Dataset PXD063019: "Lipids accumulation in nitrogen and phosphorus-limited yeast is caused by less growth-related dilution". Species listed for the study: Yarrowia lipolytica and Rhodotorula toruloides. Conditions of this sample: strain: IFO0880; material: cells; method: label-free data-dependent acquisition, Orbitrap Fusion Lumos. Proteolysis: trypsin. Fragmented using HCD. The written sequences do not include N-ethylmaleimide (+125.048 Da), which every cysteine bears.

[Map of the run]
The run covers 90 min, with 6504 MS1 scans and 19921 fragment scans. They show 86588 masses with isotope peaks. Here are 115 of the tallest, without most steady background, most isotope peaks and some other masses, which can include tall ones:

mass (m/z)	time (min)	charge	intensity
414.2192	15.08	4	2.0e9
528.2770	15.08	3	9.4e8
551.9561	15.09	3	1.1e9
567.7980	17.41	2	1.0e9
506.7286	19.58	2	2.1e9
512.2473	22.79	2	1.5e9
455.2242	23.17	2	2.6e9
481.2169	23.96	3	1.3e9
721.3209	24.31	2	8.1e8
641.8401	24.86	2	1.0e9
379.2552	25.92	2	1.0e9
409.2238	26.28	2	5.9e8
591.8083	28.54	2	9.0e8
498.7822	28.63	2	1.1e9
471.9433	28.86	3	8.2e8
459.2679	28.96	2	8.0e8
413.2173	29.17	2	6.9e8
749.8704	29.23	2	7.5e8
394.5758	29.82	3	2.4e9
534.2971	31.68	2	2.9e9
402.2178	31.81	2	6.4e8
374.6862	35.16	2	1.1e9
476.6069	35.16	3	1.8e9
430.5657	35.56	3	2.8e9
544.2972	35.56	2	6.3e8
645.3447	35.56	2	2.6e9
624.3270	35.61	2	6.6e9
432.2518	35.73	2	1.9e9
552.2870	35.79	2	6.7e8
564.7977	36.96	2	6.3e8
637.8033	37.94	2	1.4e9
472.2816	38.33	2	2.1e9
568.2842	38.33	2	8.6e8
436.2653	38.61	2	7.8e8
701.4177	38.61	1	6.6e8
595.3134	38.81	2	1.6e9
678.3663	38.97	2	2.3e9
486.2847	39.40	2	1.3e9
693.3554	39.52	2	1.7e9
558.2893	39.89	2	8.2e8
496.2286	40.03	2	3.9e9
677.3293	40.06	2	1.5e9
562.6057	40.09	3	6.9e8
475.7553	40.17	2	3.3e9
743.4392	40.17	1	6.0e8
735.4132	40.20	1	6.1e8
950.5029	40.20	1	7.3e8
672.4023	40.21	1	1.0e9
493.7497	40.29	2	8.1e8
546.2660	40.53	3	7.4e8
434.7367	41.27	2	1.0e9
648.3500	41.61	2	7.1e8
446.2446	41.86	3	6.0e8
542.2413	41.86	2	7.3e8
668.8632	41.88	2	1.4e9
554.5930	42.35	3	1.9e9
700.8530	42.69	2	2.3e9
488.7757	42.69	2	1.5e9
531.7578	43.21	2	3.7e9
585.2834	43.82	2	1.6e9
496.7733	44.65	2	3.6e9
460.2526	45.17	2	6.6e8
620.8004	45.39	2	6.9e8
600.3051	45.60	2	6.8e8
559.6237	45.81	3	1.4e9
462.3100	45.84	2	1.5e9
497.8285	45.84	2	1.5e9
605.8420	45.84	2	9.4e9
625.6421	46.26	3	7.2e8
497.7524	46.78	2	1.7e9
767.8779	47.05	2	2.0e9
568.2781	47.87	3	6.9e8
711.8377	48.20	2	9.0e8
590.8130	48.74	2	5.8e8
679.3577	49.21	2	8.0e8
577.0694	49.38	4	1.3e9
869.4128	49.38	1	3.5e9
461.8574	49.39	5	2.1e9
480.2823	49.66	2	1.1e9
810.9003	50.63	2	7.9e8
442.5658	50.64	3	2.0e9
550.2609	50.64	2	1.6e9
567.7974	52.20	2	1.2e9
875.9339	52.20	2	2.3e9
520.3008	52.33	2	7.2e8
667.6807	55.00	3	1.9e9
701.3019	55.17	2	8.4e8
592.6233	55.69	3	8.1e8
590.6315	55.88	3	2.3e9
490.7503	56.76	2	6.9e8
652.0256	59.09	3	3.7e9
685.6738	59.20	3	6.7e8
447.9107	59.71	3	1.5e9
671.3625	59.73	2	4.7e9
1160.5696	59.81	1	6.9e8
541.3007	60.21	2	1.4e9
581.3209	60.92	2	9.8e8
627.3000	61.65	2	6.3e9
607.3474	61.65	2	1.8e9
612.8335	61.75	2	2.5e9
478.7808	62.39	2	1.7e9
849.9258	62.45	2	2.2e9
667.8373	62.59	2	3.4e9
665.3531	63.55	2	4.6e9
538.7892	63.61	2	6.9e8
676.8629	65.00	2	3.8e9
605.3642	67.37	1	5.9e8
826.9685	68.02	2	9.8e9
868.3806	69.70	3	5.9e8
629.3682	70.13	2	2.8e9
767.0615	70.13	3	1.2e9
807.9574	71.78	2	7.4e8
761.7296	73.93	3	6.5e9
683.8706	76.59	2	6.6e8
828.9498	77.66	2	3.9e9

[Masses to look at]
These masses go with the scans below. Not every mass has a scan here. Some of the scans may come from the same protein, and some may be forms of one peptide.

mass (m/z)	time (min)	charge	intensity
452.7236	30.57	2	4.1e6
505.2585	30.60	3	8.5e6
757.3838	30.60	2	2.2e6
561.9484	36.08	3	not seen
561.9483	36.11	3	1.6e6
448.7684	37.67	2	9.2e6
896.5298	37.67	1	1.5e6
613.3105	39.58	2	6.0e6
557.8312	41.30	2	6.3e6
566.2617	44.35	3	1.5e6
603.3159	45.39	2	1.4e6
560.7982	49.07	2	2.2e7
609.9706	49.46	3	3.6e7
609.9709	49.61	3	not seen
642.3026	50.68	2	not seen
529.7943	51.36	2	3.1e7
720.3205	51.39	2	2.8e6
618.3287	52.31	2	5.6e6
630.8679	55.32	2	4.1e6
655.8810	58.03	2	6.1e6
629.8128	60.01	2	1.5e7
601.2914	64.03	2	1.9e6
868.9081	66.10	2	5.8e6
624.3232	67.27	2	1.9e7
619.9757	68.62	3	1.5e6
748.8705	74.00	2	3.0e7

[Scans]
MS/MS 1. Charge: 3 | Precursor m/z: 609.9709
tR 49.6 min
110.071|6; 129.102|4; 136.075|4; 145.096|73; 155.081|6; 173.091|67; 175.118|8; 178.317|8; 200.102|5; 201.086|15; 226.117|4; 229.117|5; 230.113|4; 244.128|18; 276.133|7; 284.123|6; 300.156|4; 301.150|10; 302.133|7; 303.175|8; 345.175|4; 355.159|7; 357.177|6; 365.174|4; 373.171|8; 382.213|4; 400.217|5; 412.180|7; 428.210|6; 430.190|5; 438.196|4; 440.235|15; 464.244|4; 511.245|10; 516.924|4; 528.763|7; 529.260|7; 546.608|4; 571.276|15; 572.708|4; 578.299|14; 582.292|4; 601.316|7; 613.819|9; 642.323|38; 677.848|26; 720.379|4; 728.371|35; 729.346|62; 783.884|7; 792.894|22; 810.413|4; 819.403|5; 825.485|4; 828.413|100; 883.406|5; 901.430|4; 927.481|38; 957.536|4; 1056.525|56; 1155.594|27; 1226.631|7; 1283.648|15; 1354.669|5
Leading candidate: TAAETAGAVEVVSAMHQR
Conf.: 99%
Protein: RHTO0S11e01882g1_1 (RHTO0S_11e01882g, A0A061BCG9)
Fragment annotation: {"175.118": "y1", "303.175": "y2", "440.235": "y3", "571.276": "y4", "729.346": "y6", "365.174": "y6++", "828.413": "y7", "927.481": "y8", "464.244": "y8++", "1056.525": "y9", "528.763": "y9++", "1155.594": "y10", "578.299": "y10++", "1226.631": "y11", "613.819": "y11++", "1283.648": "y12", "677.848": "y13++", "728.371": "y14++", "792.894": "y15++", "173.091": "b2", "244.128": "b3", "373.171": "b4", "901.430": "b10", "783.884": "y15-H2O++", "819.403": "y16-H2O++", "155.081": "b2-H2O", "226.117": "b3-H2O", "355.159": "b4-H2O", "883.406": "b10-H2O", "145.096": "a2", "345.175": "a4", "200.102": "int AGA", "201.086": "int AE", "229.117": "int VE", "230.113": "int TAG", "284.123": "int AET-H2O", "300.156": "int AVE", "301.150": "int TAGA", "302.133": "int AET", "357.177": "int GAVE", "110.071": "Imm-H", "529.260": "y9++ isotope"}

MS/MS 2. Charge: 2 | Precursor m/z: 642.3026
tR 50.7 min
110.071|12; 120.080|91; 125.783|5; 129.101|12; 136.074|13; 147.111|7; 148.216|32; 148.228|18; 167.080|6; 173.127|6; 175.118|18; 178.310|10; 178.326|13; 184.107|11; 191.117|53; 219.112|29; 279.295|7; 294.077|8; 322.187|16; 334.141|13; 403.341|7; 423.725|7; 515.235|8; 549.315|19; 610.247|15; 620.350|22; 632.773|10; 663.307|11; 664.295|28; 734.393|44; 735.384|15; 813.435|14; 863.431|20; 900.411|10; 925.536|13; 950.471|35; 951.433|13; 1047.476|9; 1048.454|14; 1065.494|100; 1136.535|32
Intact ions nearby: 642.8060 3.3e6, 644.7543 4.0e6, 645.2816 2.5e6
Leading candidate: FAN[Deamidated]SENANLFR
Conf.: 99%
Protein: Ran-specific GTPase-activating protein (Rt10032_c01g0061, A0A511K989)
Fragment annotation: {"175.118": "y1", "322.187": "y2", "549.315": "y4", "620.350": "y5", "734.393": "y6", "863.431": "y7", "950.471": "y8", "1065.494": "y9", "1136.535": "y10", "219.112": "b2", "334.141": "b3", "1047.476": "y9-H2O", "1048.454": "y9-NH3", "191.117": "a2", "120.080": "Imm-F"}

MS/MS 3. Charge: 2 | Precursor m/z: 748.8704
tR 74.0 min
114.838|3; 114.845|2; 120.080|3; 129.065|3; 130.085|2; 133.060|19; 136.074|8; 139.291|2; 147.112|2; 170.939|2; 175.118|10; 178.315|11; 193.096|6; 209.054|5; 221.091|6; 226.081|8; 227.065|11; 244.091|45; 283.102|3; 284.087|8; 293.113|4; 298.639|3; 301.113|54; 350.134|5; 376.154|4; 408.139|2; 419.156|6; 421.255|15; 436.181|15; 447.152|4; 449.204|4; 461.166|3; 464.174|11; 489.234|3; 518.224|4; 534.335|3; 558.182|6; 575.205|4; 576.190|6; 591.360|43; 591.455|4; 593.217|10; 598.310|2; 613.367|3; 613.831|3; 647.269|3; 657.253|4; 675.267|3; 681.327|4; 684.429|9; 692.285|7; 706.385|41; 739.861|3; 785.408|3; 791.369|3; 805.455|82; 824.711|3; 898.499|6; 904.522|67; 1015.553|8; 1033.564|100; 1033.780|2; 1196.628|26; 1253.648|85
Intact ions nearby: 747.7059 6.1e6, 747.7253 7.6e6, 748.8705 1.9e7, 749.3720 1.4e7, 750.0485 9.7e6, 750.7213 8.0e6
Leading candidate: DQGYEVVDGIFVR
Conf.: 99%
Protein: 1,3-beta-glucan synthase (RHTO0S_02e07580g, A0A061AQ45)
Fragment annotation: {"175.118": "y1", "421.255": "y3", "534.335": "y4", "591.360": "y5", "706.385": "y6", "805.455": "y7", "904.522": "y8", "1033.564": "y9", "1196.628": "y10", "1253.648": "y11", "244.091": "b2", "301.113": "b3", "464.174": "b4", "593.217": "b5", "692.285": "b6", "1015.553": "y9-H2O", "226.081": "b2-H2O", "227.065": "b2-NH3", "283.102": "b3-H2O", "284.087": "b3-NH3", "447.152": "b4-NH3", "575.205": "b5-H2O", "576.190": "b5-NH3", "675.267": "b6-NH3", "436.181": "a4", "739.861": "parent-H2O++", "193.096": "int GY-CO", "221.091": "int GY", "293.113": "int YE", "350.134": "int GYE", "449.204": "int GYEV", "120.080": "Imm-F", "136.074": "Imm-Y"}

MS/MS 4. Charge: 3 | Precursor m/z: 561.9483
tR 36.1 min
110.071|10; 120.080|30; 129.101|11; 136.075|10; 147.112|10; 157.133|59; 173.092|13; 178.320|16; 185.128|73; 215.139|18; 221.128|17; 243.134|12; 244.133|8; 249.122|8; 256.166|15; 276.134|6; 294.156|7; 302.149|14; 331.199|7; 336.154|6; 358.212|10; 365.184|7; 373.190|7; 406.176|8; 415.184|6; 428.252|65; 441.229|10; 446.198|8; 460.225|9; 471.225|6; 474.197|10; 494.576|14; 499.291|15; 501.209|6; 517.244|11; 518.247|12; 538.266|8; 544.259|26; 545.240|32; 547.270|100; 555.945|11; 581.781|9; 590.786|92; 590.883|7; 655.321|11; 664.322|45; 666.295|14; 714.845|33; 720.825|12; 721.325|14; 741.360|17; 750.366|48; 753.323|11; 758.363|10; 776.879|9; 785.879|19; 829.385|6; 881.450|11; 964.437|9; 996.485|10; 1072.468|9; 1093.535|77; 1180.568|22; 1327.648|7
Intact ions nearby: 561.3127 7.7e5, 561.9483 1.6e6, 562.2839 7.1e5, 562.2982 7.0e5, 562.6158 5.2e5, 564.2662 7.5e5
Leading candidate: LAATFSPDSSAHAPPSK
Conf.: 99%
Protein: DEAD/DEAH box helicase domain protein (AAT19DRAFT_9539, A0A2T0A2I0)
Fragment annotation: {"147.112": "y1", "331.199": "y3", "428.252": "y4", "499.291": "y5", "881.450": "y9", "441.229": "y9++", "996.485": "y10", "1093.535": "y11", "547.270": "y11++", "1180.568": "y12", "590.786": "y12++", "1327.648": "y13", "664.322": "y13++", "714.845": "y14++", "750.366": "y15++", "785.879": "y16++", "185.128": "b2", "256.166": "b3", "129.101": "y1-H2O", "538.266": "y11-H2O++", "581.781": "y12-H2O++", "655.321": "y13-H2O++", "741.360": "y15-H2O++", "776.879": "y16-H2O++", "157.133": "a2", "555.945": "parent-H2O+++", "173.092": "int AT", "244.133": "int AAT", "110.071": "Imm-H", "120.080": "Imm-F"}

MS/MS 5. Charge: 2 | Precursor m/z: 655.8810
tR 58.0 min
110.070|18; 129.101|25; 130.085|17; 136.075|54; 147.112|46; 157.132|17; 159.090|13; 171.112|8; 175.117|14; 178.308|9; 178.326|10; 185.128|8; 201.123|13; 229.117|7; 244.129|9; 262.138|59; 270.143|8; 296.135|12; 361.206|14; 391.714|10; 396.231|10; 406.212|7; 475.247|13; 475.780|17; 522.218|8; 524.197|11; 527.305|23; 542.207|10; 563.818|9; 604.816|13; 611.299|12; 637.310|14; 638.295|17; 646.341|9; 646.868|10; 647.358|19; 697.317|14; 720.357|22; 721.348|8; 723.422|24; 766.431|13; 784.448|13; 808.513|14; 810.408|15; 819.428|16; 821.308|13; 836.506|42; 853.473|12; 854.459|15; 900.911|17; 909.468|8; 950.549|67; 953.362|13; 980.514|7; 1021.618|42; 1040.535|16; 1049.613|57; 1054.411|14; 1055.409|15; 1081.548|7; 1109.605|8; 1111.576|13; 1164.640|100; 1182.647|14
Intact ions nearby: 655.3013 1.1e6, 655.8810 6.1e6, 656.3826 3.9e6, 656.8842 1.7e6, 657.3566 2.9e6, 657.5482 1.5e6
Leading candidate: none found

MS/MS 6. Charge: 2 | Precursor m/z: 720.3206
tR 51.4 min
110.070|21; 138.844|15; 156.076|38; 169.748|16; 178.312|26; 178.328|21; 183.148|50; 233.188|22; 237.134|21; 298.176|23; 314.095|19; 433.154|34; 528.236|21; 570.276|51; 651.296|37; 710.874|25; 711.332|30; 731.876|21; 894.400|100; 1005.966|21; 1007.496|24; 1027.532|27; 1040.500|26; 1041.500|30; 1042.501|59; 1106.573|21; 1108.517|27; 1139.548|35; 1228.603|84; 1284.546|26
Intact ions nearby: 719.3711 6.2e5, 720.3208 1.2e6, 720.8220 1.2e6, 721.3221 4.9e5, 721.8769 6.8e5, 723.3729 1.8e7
Leading candidate: DSETIGWHVMQH
Conf.: 90%
Protein: ABM domain-containing protein (FGENESH: predicted gene_8.362, A0A0K3CN90)
Fragment annotation: {"156.076": "y1", "651.296": "y5", "894.400": "y7", "1007.496": "y8", "1108.517": "y9", "433.154": "b4", "1284.546": "b11", "314.095": "b3-H2O", "528.236": "b5-H2O", "110.070": "Imm-H"}

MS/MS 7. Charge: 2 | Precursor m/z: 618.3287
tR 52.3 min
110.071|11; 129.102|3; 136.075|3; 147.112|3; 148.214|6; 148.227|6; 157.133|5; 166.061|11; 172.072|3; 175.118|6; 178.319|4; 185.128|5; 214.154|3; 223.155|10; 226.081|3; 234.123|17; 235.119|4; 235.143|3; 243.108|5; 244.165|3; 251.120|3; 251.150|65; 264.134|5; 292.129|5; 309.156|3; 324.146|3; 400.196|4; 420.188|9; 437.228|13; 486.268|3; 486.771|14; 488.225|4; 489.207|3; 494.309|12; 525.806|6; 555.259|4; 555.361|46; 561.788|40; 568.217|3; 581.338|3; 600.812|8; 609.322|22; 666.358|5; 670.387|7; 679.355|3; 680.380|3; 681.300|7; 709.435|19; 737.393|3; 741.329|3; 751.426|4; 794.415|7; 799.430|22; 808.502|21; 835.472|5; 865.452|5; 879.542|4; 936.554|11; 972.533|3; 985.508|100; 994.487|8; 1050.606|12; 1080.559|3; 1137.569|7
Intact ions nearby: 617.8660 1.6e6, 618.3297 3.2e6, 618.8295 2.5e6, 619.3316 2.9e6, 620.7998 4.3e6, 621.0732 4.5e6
Leading candidate: LHWEDPAIVR
Conf.: 95%
Protein: RHTO0S11e01882g1_1 (RHTO0S_11e01882g, A0A061BCG9)
Fragment annotation: {"175.118": "y1", "555.361": "y5", "670.387": "y6", "799.430": "y7", "985.508": "y8", "561.788": "y9++", "251.150": "b2", "437.228": "b3", "681.300": "b5", "223.155": "a2", "609.322": "parent-H2O++", "157.133": "int AI-CO", "185.128": "int AI", "324.146": "int HW", "568.217": "int HWED", "110.071": "Imm-H"}

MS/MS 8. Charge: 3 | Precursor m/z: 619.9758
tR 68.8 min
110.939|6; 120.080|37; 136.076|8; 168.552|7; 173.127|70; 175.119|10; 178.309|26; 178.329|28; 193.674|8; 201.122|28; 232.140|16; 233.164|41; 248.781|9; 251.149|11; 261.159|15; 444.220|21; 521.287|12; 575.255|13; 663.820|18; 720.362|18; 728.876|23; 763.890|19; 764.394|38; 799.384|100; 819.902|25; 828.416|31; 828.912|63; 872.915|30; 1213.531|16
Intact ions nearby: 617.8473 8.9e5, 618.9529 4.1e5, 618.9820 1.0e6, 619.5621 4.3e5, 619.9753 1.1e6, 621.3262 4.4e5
Leading candidate: IFSALIDGHSEIMPDGR
Conf.: 99%
Protein: 1,3-beta-glucan synthase (RHTO0S_02e07580g, A0A061AQ45)
Fragment annotation: {"175.119": "y1", "232.140": "y2", "444.220": "y4", "575.255": "y5", "1213.531": "y11", "799.384": "y15++", "872.915": "y16++", "261.159": "b2", "233.164": "a2", "120.080": "Imm-F"}

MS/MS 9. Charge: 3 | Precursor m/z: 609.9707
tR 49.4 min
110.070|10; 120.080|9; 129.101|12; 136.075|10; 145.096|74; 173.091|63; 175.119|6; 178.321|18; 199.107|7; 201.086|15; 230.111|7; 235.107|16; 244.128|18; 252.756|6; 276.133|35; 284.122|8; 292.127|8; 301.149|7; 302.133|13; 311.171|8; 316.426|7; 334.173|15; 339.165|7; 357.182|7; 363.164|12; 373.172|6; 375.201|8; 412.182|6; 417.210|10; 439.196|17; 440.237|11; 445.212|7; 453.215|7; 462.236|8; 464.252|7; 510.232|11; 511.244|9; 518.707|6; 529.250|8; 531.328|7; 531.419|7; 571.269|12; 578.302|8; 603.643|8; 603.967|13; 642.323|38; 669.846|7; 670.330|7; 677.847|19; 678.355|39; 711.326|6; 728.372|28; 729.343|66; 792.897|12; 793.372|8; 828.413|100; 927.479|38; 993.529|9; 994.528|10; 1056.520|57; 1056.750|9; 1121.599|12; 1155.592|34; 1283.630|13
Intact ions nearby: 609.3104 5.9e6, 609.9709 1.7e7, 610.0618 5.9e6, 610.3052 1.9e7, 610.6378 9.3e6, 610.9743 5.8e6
Same precursor as scan 1 and at about the same time. Recurring here: that scan's y8++, y9, y10, y10++, y12, y13++, y14++ and y15++.
Leading candidate: TAAETAGAVEVVSAMHQR
Conf.: 99%
Protein: RHTO0S11e01882g1_1 (RHTO0S_11e01882g, A0A061BCG9)
Fragment annotation: {"175.119": "y1", "440.237": "y3", "571.269": "y4", "642.323": "y5", "729.343": "y6", "828.413": "y7", "927.479": "y8", "464.252": "y8++", "1056.520": "y9", "1155.592": "y10", "578.302": "y10++", "1283.630": "y12", "677.847": "y13++", "728.372": "y14++", "792.897": "y15++", "173.091": "b2", "244.128": "b3", "373.172": "b4", "711.326": "y6-H2O", "145.096": "a2", "603.967": "parent-H2O+++", "201.086": "int AE", "284.122": "int AET-H2O", "301.149": "int TAGA", "302.133": "int AET", "110.070": "Imm-H"}

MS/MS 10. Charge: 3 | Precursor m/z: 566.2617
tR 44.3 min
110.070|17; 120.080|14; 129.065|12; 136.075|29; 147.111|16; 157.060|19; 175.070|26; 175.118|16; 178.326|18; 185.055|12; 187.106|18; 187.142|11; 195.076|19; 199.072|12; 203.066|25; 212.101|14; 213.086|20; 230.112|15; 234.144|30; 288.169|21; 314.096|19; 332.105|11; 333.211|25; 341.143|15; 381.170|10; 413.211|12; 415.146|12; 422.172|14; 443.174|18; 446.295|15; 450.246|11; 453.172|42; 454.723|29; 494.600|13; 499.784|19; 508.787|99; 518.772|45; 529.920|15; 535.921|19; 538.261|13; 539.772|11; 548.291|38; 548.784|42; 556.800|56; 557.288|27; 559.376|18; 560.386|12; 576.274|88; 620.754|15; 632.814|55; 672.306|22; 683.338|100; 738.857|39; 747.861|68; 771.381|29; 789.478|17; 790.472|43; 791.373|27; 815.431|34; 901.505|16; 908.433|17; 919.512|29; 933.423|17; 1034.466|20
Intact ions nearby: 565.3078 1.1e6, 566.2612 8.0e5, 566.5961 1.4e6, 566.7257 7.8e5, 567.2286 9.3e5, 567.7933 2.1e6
Leading candidate: DSETIGWHVMQHEK
Conf.: 99%
Protein: ABM domain-containing protein (FGENESH: predicted gene_8.362, A0A0K3CN90)
Fragment annotation: {"147.111": "y1", "413.211": "y3", "672.306": "y5", "771.381": "y6", "908.433": "y7", "454.723": "y7++", "576.274": "y9++", "632.814": "y10++", "683.338": "y11++", "747.861": "y12++", "791.373": "y13++", "203.066": "b2", "332.105": "b3", "738.857": "y12-H2O++", "185.055": "b2-H2O", "314.096": "b3-H2O", "415.146": "b4-H2O", "175.070": "a2", "110.070": "Imm-H"}

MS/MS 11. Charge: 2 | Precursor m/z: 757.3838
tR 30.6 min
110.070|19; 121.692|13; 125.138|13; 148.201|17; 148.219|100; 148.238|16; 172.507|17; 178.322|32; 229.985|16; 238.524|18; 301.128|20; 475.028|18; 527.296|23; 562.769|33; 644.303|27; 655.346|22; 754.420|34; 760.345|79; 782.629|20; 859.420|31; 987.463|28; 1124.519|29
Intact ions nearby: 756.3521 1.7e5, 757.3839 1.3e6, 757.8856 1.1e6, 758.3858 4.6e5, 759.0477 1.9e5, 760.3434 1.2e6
Leading candidate: LLYHQVPSEQDGK
Conf.: 90%
Protein: 1,3-beta-glucan synthase (RHTO0S_02e07580g, A0A061AQ45)
Fragment annotation: {"760.345": "y7", "859.420": "y8", "987.463": "y9", "1124.519": "y10", "562.769": "y10++", "644.303": "y11++", "527.296": "b4", "655.346": "b5", "754.420": "b6", "301.128": "int YH", "110.070": "Imm-H"}

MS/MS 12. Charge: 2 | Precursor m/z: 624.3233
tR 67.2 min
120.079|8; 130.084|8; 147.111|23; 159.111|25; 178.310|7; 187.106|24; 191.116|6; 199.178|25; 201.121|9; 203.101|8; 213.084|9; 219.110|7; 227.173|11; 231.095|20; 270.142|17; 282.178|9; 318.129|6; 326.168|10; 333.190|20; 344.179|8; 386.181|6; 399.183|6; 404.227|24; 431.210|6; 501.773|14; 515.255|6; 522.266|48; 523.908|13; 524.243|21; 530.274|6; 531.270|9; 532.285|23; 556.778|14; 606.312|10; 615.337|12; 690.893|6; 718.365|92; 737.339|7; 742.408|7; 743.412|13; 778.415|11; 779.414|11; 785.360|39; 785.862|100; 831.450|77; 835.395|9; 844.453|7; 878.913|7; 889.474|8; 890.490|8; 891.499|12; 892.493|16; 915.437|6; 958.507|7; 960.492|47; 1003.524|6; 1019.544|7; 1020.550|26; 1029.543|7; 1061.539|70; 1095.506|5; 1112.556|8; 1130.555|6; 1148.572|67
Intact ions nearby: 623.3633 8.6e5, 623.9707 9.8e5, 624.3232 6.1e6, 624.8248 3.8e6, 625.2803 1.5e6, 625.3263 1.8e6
Leading candidate: VSTELWQAWK
Conf.: 99%
Protein: Uncharacterized protein (FGENESH: predicted gene_9.432, A0A0K3CL95)
Fragment annotation: {"147.111": "y1", "333.190": "y2", "404.227": "y3", "532.285": "y4", "718.365": "y5", "831.450": "y6", "960.492": "y7", "1061.539": "y8", "531.270": "y8++", "1148.572": "y9", "187.106": "b2", "530.274": "b5", "915.437": "b8", "130.084": "y1-NH3", "515.255": "y4-NH3", "522.266": "y8-H2O++", "1130.555": "y9-H2O", "270.142": "b3-H2O", "399.183": "b4-H2O", "159.111": "a2", "203.101": "int TE-CO", "213.084": "int TE-H2O", "231.095": "int TE", "318.129": "int STE", "326.168": "int TEL-H2O", "344.179": "int TEL", "386.181": "int WQA", "431.210": "int STEL"}

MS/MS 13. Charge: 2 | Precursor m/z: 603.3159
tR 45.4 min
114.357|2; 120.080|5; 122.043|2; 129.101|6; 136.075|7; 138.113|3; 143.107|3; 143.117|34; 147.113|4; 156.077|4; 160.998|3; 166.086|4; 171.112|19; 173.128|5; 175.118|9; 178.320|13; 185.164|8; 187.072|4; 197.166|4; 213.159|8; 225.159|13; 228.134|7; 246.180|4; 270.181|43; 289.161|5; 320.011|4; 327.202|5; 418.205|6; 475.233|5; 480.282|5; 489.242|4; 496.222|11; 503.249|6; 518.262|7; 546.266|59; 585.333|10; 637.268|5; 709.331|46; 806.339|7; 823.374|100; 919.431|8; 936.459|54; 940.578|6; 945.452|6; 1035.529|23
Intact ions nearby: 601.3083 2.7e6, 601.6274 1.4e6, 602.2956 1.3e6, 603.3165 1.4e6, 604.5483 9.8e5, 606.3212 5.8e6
Leading candidate: GIVLNYGAENR
Conf.: 99%
Protein: RHTO0S11e01882g1_1 (RHTO0S_11e01882g, A0A061BCG9)
Fragment annotation: {"175.118": "y1", "289.161": "y2", "418.205": "y3", "489.242": "y4", "546.266": "y5", "709.331": "y6", "823.374": "y7", "936.459": "y8", "1035.529": "y9", "518.262": "y9++", "171.112": "b2", "270.181": "b3", "806.339": "y7-NH3", "919.431": "y8-NH3", "480.282": "b5-NH3", "143.117": "a2", "185.164": "int IV-CO", "213.159": "int IV", "228.134": "int LN", "327.202": "int VLN", "136.075": "Imm-Y"}

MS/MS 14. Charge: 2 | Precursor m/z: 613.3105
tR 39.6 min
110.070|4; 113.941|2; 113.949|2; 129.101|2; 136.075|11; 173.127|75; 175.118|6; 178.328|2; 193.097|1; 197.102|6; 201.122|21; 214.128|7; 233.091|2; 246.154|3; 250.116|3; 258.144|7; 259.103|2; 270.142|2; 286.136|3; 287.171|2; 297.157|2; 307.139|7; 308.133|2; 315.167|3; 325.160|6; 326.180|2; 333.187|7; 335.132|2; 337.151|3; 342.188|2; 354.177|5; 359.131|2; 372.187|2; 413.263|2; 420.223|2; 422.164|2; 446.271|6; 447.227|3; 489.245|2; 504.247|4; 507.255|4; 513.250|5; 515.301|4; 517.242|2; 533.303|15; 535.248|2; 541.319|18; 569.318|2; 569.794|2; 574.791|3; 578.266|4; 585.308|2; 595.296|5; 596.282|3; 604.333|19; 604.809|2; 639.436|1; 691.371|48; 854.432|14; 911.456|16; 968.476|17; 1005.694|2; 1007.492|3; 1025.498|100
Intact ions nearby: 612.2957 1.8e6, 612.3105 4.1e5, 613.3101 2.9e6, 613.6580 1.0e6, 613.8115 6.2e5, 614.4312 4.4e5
Leading candidate: SLGGGYSASLSAR
Conf.: 99%
Protein: DEAD/DEAH box helicase domain protein (AAT19DRAFT_9539, A0A2T0A2I0)
Fragment annotation: {"175.118": "y1", "246.154": "y2", "333.187": "y3", "446.271": "y4", "533.303": "y5", "691.371": "y7", "854.432": "y8", "911.456": "y9", "968.476": "y10", "1025.498": "y11", "513.250": "y11++", "569.794": "y12++", "201.122": "b2", "258.144": "b3", "315.167": "b4", "372.187": "b5", "535.248": "b6", "447.227": "y9-H2O++", "1007.492": "y11-H2O", "504.247": "y11-H2O++", "297.157": "b4-H2O", "354.177": "b5-H2O", "517.242": "b6-H2O", "173.127": "a2", "287.171": "a4", "507.255": "a6", "335.132": "int GGGY", "136.075": "Imm-Y"}

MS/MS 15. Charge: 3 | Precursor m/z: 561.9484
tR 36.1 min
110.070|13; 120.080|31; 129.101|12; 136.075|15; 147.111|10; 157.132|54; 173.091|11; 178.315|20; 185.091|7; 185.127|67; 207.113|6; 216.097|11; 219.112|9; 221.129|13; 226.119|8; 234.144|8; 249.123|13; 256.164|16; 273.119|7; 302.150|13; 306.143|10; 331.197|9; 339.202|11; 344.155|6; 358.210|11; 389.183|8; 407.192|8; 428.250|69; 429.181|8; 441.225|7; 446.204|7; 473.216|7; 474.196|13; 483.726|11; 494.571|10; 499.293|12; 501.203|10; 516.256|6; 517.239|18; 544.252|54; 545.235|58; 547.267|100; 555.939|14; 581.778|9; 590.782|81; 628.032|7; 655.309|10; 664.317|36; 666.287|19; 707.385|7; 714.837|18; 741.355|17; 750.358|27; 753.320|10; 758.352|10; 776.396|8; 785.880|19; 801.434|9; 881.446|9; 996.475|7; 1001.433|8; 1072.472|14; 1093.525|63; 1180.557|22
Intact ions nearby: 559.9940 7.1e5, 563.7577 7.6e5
The same precursor as scan 4 and at about the same time. The peaks in common include that scan's y11, y11++, y12, y12++, y13++, y14++, y15++ and y16++.
Leading candidate: LAATFSPDSSAHAPPSK
Conf.: 99%
Protein: DEAD/DEAH box helicase domain protein (AAT19DRAFT_9539, A0A2T0A2I0)
Fragment annotation: {"147.111": "y1", "234.144": "y2", "331.197": "y3", "428.250": "y4", "499.293": "y5", "707.385": "y7", "881.446": "y9", "441.225": "y9++", "996.475": "y10", "1093.525": "y11", "547.267": "y11++", "1180.557": "y12", "590.782": "y12++", "664.317": "y13++", "714.837": "y14++", "750.358": "y15++", "785.880": "y16++", "185.127": "b2", "256.164": "b3", "129.101": "y1-H2O", "776.396": "y8-H2O", "581.778": "y12-H2O++", "655.309": "y13-H2O++", "741.355": "y15-H2O++", "339.202": "b4-H2O", "157.132": "a2", "555.939": "parent-H2O+++", "173.091": "int AT", "185.091": "int SP", "221.129": "int TF-CO", "249.123": "int TF", "407.192": "int ATFS", "110.070": "Imm-H", "120.080": "Imm-F"}

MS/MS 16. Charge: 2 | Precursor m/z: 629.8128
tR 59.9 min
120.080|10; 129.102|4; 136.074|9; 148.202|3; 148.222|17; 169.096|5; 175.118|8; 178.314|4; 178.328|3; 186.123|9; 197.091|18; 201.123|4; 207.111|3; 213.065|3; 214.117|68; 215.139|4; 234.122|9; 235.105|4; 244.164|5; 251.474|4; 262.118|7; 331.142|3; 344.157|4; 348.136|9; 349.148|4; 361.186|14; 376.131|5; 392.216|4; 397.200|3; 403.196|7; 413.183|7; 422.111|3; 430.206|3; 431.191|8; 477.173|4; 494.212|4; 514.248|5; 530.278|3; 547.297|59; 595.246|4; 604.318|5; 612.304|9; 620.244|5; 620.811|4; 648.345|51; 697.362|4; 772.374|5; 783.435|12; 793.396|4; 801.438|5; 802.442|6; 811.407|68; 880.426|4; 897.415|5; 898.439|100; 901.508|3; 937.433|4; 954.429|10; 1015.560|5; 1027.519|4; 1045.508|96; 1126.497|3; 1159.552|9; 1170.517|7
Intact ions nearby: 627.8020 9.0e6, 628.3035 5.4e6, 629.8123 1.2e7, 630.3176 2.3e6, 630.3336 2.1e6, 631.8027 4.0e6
Leading candidate: VNFSYTPFQR
Conf.: 99%
Protein: Monooxygenase (AAT19DRAFT_9553, A0A2T0A2H6)
Fragment annotation: {"175.118": "y1", "547.297": "y4", "648.345": "y5", "811.407": "y6", "898.439": "y7", "1045.508": "y8", "1159.552": "y9", "214.117": "b2", "361.186": "b3", "793.396": "y6-H2O", "397.200": "y6-H2O++", "880.426": "y7-H2O", "514.248": "y8-H2O++", "197.091": "b2-NH3", "344.157": "b3-NH3", "430.206": "b4-H2O", "431.191": "b4-NH3", "186.123": "a2", "620.811": "parent-H2O++", "207.111": "int FS-CO", "234.122": "int NF-CO", "235.105": "int FS", "262.118": "int NF", "331.142": "int NFS-H2O", "349.148": "int NFS", "120.080": "Imm-F", "136.074": "Imm-Y"}

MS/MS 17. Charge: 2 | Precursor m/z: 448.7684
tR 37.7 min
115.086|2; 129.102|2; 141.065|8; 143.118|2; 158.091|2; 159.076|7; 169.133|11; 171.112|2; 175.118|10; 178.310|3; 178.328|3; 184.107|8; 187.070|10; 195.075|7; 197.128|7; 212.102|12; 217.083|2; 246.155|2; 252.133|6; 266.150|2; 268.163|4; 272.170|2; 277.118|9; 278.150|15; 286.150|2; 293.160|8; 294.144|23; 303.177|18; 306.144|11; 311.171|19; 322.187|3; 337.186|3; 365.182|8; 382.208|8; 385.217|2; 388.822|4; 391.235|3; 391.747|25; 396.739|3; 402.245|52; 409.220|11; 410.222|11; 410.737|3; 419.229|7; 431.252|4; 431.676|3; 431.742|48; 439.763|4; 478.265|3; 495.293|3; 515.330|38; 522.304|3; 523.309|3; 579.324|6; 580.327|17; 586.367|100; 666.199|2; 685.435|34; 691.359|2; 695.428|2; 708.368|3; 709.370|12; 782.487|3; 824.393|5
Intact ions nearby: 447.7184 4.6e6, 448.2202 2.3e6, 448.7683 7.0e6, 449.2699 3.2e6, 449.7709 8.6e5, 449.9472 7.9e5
Leading candidate: NPVAIVGAR
Conf.: 99%
Protein: 1,3-beta-glucan synthase (RHTO0S_02e07580g, A0A061AQ45)
Fragment annotation: {"175.118": "y1", "246.155": "y2", "303.177": "y3", "402.245": "y4", "515.330": "y5", "586.367": "y6", "685.435": "y7", "782.487": "y8", "391.747": "y8++", "212.102": "b2", "311.171": "b3", "382.208": "b4", "495.293": "b5", "158.091": "y1-NH3", "286.150": "y3-NH3", "385.217": "y4-NH3", "195.075": "b2-NH3", "293.160": "b3-H2O", "294.144": "b3-NH3", "365.182": "b4-NH3", "478.265": "b5-NH3", "184.107": "a2", "439.763": "parent-H2O++", "143.118": "int VA-CO", "169.133": "int PV-CO", "171.112": "int VA", "197.128": "int PV", "268.163": "int PVA"}

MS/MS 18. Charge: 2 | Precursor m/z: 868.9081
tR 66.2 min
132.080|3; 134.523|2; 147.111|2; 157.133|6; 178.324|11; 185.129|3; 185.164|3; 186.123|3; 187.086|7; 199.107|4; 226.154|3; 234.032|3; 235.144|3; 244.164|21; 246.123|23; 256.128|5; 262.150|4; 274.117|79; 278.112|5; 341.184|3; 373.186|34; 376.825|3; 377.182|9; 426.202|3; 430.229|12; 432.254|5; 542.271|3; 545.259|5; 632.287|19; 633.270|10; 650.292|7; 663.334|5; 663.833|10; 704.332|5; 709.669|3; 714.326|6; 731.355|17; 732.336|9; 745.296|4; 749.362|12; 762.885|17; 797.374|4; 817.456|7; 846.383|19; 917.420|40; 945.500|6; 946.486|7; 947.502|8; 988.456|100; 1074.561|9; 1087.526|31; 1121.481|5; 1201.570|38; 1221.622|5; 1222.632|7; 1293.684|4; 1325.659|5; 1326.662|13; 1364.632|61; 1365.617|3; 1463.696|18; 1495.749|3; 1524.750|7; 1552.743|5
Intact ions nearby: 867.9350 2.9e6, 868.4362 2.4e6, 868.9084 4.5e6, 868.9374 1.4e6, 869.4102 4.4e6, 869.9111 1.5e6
Leading candidate: SWVYNVAADVSDGEPK
Conf.: 99%
Protein: Ran-specific GTPase-activating protein (Rt10032_c01g0061, A0A511K989)
Fragment annotation: {"147.111": "y1", "244.164": "y2", "430.229": "y4", "545.259": "y5", "632.287": "y6", "731.355": "y7", "846.383": "y8", "917.420": "y9", "988.456": "y10", "1087.526": "y11", "1201.570": "y12", "1463.696": "y14", "274.117": "b2", "373.186": "b3", "650.292": "b5", "749.362": "b6", "226.154": "y2-H2O", "714.326": "y7-NH3", "633.270": "b5-NH3", "732.336": "b6-NH3", "246.123": "a2", "278.112": "int YN", "377.182": "int VYN"}

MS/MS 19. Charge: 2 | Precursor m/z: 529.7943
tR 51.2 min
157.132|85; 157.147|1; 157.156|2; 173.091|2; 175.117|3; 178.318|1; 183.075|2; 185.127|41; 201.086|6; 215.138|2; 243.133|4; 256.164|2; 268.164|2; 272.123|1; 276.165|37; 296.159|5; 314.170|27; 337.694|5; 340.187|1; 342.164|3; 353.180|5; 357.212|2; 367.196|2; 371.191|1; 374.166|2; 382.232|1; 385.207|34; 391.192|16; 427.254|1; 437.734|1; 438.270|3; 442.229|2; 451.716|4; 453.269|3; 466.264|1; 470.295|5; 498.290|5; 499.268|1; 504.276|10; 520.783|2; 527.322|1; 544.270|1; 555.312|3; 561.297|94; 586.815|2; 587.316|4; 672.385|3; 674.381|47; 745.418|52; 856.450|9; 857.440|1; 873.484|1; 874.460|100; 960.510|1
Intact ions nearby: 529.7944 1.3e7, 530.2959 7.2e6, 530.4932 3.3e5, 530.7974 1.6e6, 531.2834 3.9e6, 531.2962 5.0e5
Leading candidate: AIEALGIDTR
Conf.: 99%
Protein: BY PROTMAP: gi|472584877|gb|EMS22452.1| dTDP-4-dehydrorhamnose reductase [Rhodosporidium toruloides NP11] gi|647400988|emb|CDR46904.1| RHTO0S13e03136g1_1 [Rhodosporidium toruloides] (FGENESH: predicted gene_18.22, A0A0K3CSJ7)
Fragment annotation: {"175.117": "y1", "276.165": "y2", "391.192": "y3", "504.276": "y4", "561.297": "y5", "674.381": "y6", "337.694": "y6++", "745.418": "y7", "874.460": "y8", "437.734": "y8++", "185.127": "b2", "314.170": "b3", "385.207": "b4", "498.290": "b5", "555.312": "b6", "374.166": "y3-NH3", "544.270": "y5-NH3", "856.450": "y8-H2O", "857.440": "y8-NH3", "296.159": "b3-H2O", "367.196": "b4-H2O", "157.132": "a2", "357.212": "a4", "470.295": "a5", "520.783": "parent-H2O++", "173.091": "int EA-CO", "183.075": "int EA-H2O", "201.086": "int EA", "215.138": "int IE-CO", "243.133": "int IE", "371.191": "int EALG", "427.254": "int IEAL"}

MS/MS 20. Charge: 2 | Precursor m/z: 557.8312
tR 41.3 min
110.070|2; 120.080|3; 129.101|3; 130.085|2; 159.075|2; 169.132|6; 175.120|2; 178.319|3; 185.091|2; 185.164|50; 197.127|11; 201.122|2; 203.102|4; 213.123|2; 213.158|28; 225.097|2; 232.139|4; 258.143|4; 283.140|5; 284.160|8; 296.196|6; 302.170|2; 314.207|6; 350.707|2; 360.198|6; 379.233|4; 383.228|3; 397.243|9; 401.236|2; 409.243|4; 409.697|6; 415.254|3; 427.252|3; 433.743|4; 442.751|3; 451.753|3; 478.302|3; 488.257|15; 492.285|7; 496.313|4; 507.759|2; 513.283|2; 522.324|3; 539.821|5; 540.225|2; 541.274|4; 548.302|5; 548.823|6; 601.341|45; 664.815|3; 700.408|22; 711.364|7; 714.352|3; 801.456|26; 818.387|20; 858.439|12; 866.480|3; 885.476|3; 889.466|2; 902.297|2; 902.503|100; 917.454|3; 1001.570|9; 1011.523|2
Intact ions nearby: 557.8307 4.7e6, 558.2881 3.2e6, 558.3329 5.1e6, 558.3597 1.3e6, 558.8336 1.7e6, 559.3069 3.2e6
Leading candidate: IVTTVLQQGR
Conf.: 99%
Protein: Acyl-coenzyme A thioesterase (FGENESH: predicted gene_5.150, A0A0K3CAG6)
Fragment annotation: {"175.120": "y1", "232.139": "y2", "360.198": "y3", "488.257": "y4", "601.341": "y5", "700.408": "y6", "350.707": "y6++", "801.456": "y7", "401.236": "y7++", "902.503": "y8", "451.753": "y8++", "1001.570": "y9", "213.158": "b2", "314.207": "b3", "415.254": "b4", "885.476": "y8-NH3", "442.751": "y8-H2O++", "492.285": "y9-H2O++", "296.196": "b3-H2O", "397.243": "b4-H2O", "496.313": "b5-H2O", "185.164": "a2", "548.823": "parent-H2O++", "185.091": "int TT-H2O", "201.122": "int VT", "203.102": "int TT", "284.160": "int VTT-H2O", "302.170": "int VTT"}
Further peaks fit a co-eluting peptide: TGVFYGGTSVK [z=2] - b2 159.075, b3 258.143, y6 548.302, y7 711.364, y8 858.439

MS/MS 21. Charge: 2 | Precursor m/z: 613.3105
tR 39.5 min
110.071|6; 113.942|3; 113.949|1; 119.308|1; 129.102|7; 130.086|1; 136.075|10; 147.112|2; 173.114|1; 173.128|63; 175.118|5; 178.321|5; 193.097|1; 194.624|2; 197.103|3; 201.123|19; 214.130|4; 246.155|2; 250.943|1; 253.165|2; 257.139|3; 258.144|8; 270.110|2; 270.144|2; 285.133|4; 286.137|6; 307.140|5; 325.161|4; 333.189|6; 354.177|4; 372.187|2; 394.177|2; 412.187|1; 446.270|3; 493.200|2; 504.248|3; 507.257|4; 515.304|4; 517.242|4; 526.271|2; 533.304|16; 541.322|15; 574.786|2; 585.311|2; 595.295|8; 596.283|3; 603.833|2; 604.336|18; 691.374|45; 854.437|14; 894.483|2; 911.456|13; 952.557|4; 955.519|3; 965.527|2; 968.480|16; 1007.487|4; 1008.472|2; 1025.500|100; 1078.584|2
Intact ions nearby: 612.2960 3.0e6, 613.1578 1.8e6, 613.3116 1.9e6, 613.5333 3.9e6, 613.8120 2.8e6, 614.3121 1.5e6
The same precursor as scan 14 and at about the same time. Recurring here: scan 14's y3, y4, y5, y7, y8, y9, y10 and y11.
Leading candidate: SLGGGYSASLSAR
Conf.: 99%
Protein: DEAD/DEAH box helicase domain protein (AAT19DRAFT_9539, A0A2T0A2I0)
Fragment annotation: {"175.118": "y1", "246.155": "y2", "333.189": "y3", "446.270": "y4", "533.304": "y5", "604.336": "y6", "691.374": "y7", "854.437": "y8", "911.456": "y9", "968.480": "y10", "1025.500": "y11", "201.123": "b2", "258.144": "b3", "372.187": "b5", "1007.487": "y11-H2O", "1008.472": "y11-NH3", "504.248": "y11-H2O++", "354.177": "b5-H2O", "517.242": "b6-H2O", "173.128": "a2", "136.075": "Imm-Y"}

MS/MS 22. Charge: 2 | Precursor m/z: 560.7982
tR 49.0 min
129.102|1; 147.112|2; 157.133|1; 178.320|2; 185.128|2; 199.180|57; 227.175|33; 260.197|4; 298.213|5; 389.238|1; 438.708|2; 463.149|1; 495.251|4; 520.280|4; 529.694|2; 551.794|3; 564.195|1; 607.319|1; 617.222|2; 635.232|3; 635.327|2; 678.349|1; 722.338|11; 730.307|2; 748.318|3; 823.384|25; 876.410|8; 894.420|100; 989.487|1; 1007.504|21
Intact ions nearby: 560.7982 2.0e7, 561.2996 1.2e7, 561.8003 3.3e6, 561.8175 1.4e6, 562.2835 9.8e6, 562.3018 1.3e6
Leading candidate: ILATSDMEIK
Conf.: 99%
Protein: 1,3-beta-glucan synthase (RHTO0S_02e07580g, A0A061AQ45)
Fragment annotation: {"147.112": "y1", "260.197": "y2", "389.238": "y3", "520.280": "y4", "722.338": "y6", "823.384": "y7", "894.420": "y8", "1007.504": "y9", "227.175": "b2", "298.213": "b3", "129.102": "y1-H2O", "876.410": "y8-H2O", "438.708": "y8-H2O++", "989.487": "y9-H2O", "495.251": "y9-H2O++", "199.180": "a2", "551.794": "parent-H2O++", "157.133": "int LA-CO", "185.128": "int LA", "463.149": "int SDME"}

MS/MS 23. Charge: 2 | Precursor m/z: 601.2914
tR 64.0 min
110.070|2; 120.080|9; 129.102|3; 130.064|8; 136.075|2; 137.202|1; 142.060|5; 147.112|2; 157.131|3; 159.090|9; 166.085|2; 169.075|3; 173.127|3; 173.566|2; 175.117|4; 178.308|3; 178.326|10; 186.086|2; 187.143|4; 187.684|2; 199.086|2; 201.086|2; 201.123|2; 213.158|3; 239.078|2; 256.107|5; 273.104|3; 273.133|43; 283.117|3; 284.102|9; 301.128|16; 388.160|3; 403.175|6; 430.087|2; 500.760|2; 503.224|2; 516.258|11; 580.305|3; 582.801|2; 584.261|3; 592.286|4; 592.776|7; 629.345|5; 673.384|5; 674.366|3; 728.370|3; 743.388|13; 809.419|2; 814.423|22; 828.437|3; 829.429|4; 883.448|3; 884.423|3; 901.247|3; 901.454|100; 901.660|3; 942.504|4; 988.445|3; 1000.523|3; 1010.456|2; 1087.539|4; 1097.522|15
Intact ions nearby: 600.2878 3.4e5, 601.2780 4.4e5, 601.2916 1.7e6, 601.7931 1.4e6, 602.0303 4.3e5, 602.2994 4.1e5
Leading candidate: NWSANIICR
Conf.: 99%
Protein: Branchpoint-bridging protein (FGENESH: predicted gene_3.493, A0A0K3CG57)
Fragment annotation: {"175.117": "y1", "403.175": "y2", "516.258": "y3", "629.345": "y4", "743.388": "y5", "814.423": "y6", "901.454": "y7", "1087.539": "y8", "301.128": "b2", "388.160": "b3", "883.448": "y7-H2O", "884.423": "y7-NH3", "283.117": "b2-H2O", "284.102": "b2-NH3", "273.133": "a2", "592.286": "parent-H2O++", "592.776": "parent-NH3++", "186.086": "int AN", "159.090": "Imm-W"}

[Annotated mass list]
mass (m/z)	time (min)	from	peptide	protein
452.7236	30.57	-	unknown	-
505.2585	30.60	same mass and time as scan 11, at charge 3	LLYHQVPSEQDGK	1,3-beta-glucan synthase (A0A061AQ45)
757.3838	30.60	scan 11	LLYHQVPSEQDGK	1,3-beta-glucan synthase (A0A061AQ45)
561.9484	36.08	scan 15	LAATFSPDSSAHAPPSK	DEAD/DEAH box helicase domain protein (A0A2T0A2I0)
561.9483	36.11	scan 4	LAATFSPDSSAHAPPSK	DEAD/DEAH box helicase domain protein (A0A2T0A2I0)
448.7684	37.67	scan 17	NPVAIVGAR	1,3-beta-glucan synthase (A0A061AQ45)
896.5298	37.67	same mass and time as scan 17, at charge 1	NPVAIVGAR	1,3-beta-glucan synthase (A0A061AQ45)
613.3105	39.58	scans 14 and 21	SLGGGYSASLSAR	DEAD/DEAH box helicase domain protein (A0A2T0A2I0)
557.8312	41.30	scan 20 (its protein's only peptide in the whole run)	IVTTVLQQGR	Acyl-coenzyme A thioesterase (A0A0K3CAG6) (rests on one peptide)
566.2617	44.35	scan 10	DSETIGWHVMQHEK	ABM domain-containing protein (A0A0K3CN90)
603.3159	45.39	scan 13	GIVLNYGAENR	RHTO0S11e01882g1_1 (A0A061BCG9)
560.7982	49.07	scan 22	ILATSDMEIK	1,3-beta-glucan synthase (A0A061AQ45)
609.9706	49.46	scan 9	TAAETAGAVEVVSAMHQR	RHTO0S11e01882g1_1 (A0A061BCG9)
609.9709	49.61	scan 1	TAAETAGAVEVVSAMHQR	RHTO0S11e01882g1_1 (A0A061BCG9)
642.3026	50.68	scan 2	FAN[Deamidated]SENANLFR	Ran-specific GTPase-activating protein (A0A511K989)
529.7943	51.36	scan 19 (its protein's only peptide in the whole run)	AIEALGIDTR	BY PROTMAP: gi|472584877|gb|EMS22452.1| dTDP-4-dehydrorhamnose reductase [Rhodosporidium toruloides NP11] gi|647400988|emb|CDR46904.1| RHTO0S13e03136g1_1 [Rhodosporidium toruloides] (A0A0K3CSJ7) (rests on one peptide)
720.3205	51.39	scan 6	DSETIGWHVMQH	ABM domain-containing protein (A0A0K3CN90)
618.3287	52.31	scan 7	LHWEDPAIVR	RHTO0S11e01882g1_1 (A0A061BCG9)
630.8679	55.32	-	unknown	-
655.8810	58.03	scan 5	unknown	-
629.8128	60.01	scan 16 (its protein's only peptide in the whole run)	VNFSYTPFQR	Monooxygenase (A0A2T0A2H6) (rests on one peptide)
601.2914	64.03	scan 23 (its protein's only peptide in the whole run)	NWSANIICR	Branchpoint-bridging protein (A0A0K3CG57) (rests on one peptide)
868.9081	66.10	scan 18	SWVYNVAADVSDGEPK	Ran-specific GTPase-activating protein (A0A511K989)
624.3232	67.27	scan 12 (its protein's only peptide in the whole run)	VSTELWQAWK	Uncharacterized protein (A0A0K3CL95) (rests on one peptide)
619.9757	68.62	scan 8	IFSALIDGHSEIMPDGR	1,3-beta-glucan synthase (A0A061AQ45)
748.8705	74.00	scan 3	DQGYEVVDGIFVR	1,3-beta-glucan synthase (A0A061AQ45)

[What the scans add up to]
- Scans 1, 7, 9 and 13: 3 peptides of RHTO0S11e01882g1_1 (RHTO0S_11e01882g, A0A061BCG9). These scans cover residues 101-118, 688-697 and 1094-1104 of its 1114 residues.
- Scans 2 and 18: 2 peptides of Ran-specific GTPase-activating protein (Rt10032_c01g0061, A0A511K989). These scans cover residues 110-125 and 133-143 of its 257 residues.
- Scans 3, 8, 11, 17 and 22: 5 peptides of 1,3-beta-glucan synthase (RHTO0S_02e07580g, A0A061AQ45). These scans cover residues 322-334, 682-691, 723-735, 986-1002 and 1083-1091 of its 1761 residues.
- Scans 4, 14, 15 and 21: 2 peptides of DEAD/DEAH box helicase domain protein (AAT19DRAFT_9539, A0A2T0A2I0). These scans cover residues 201-217 and 452-464 of its 616 residues.
- Scans 6 and 10: 2 peptides of ABM domain-containing protein (FGENESH: predicted gene_8.362, A0A0K3CN90). These scans cover residues 15-28 of its 147 residues.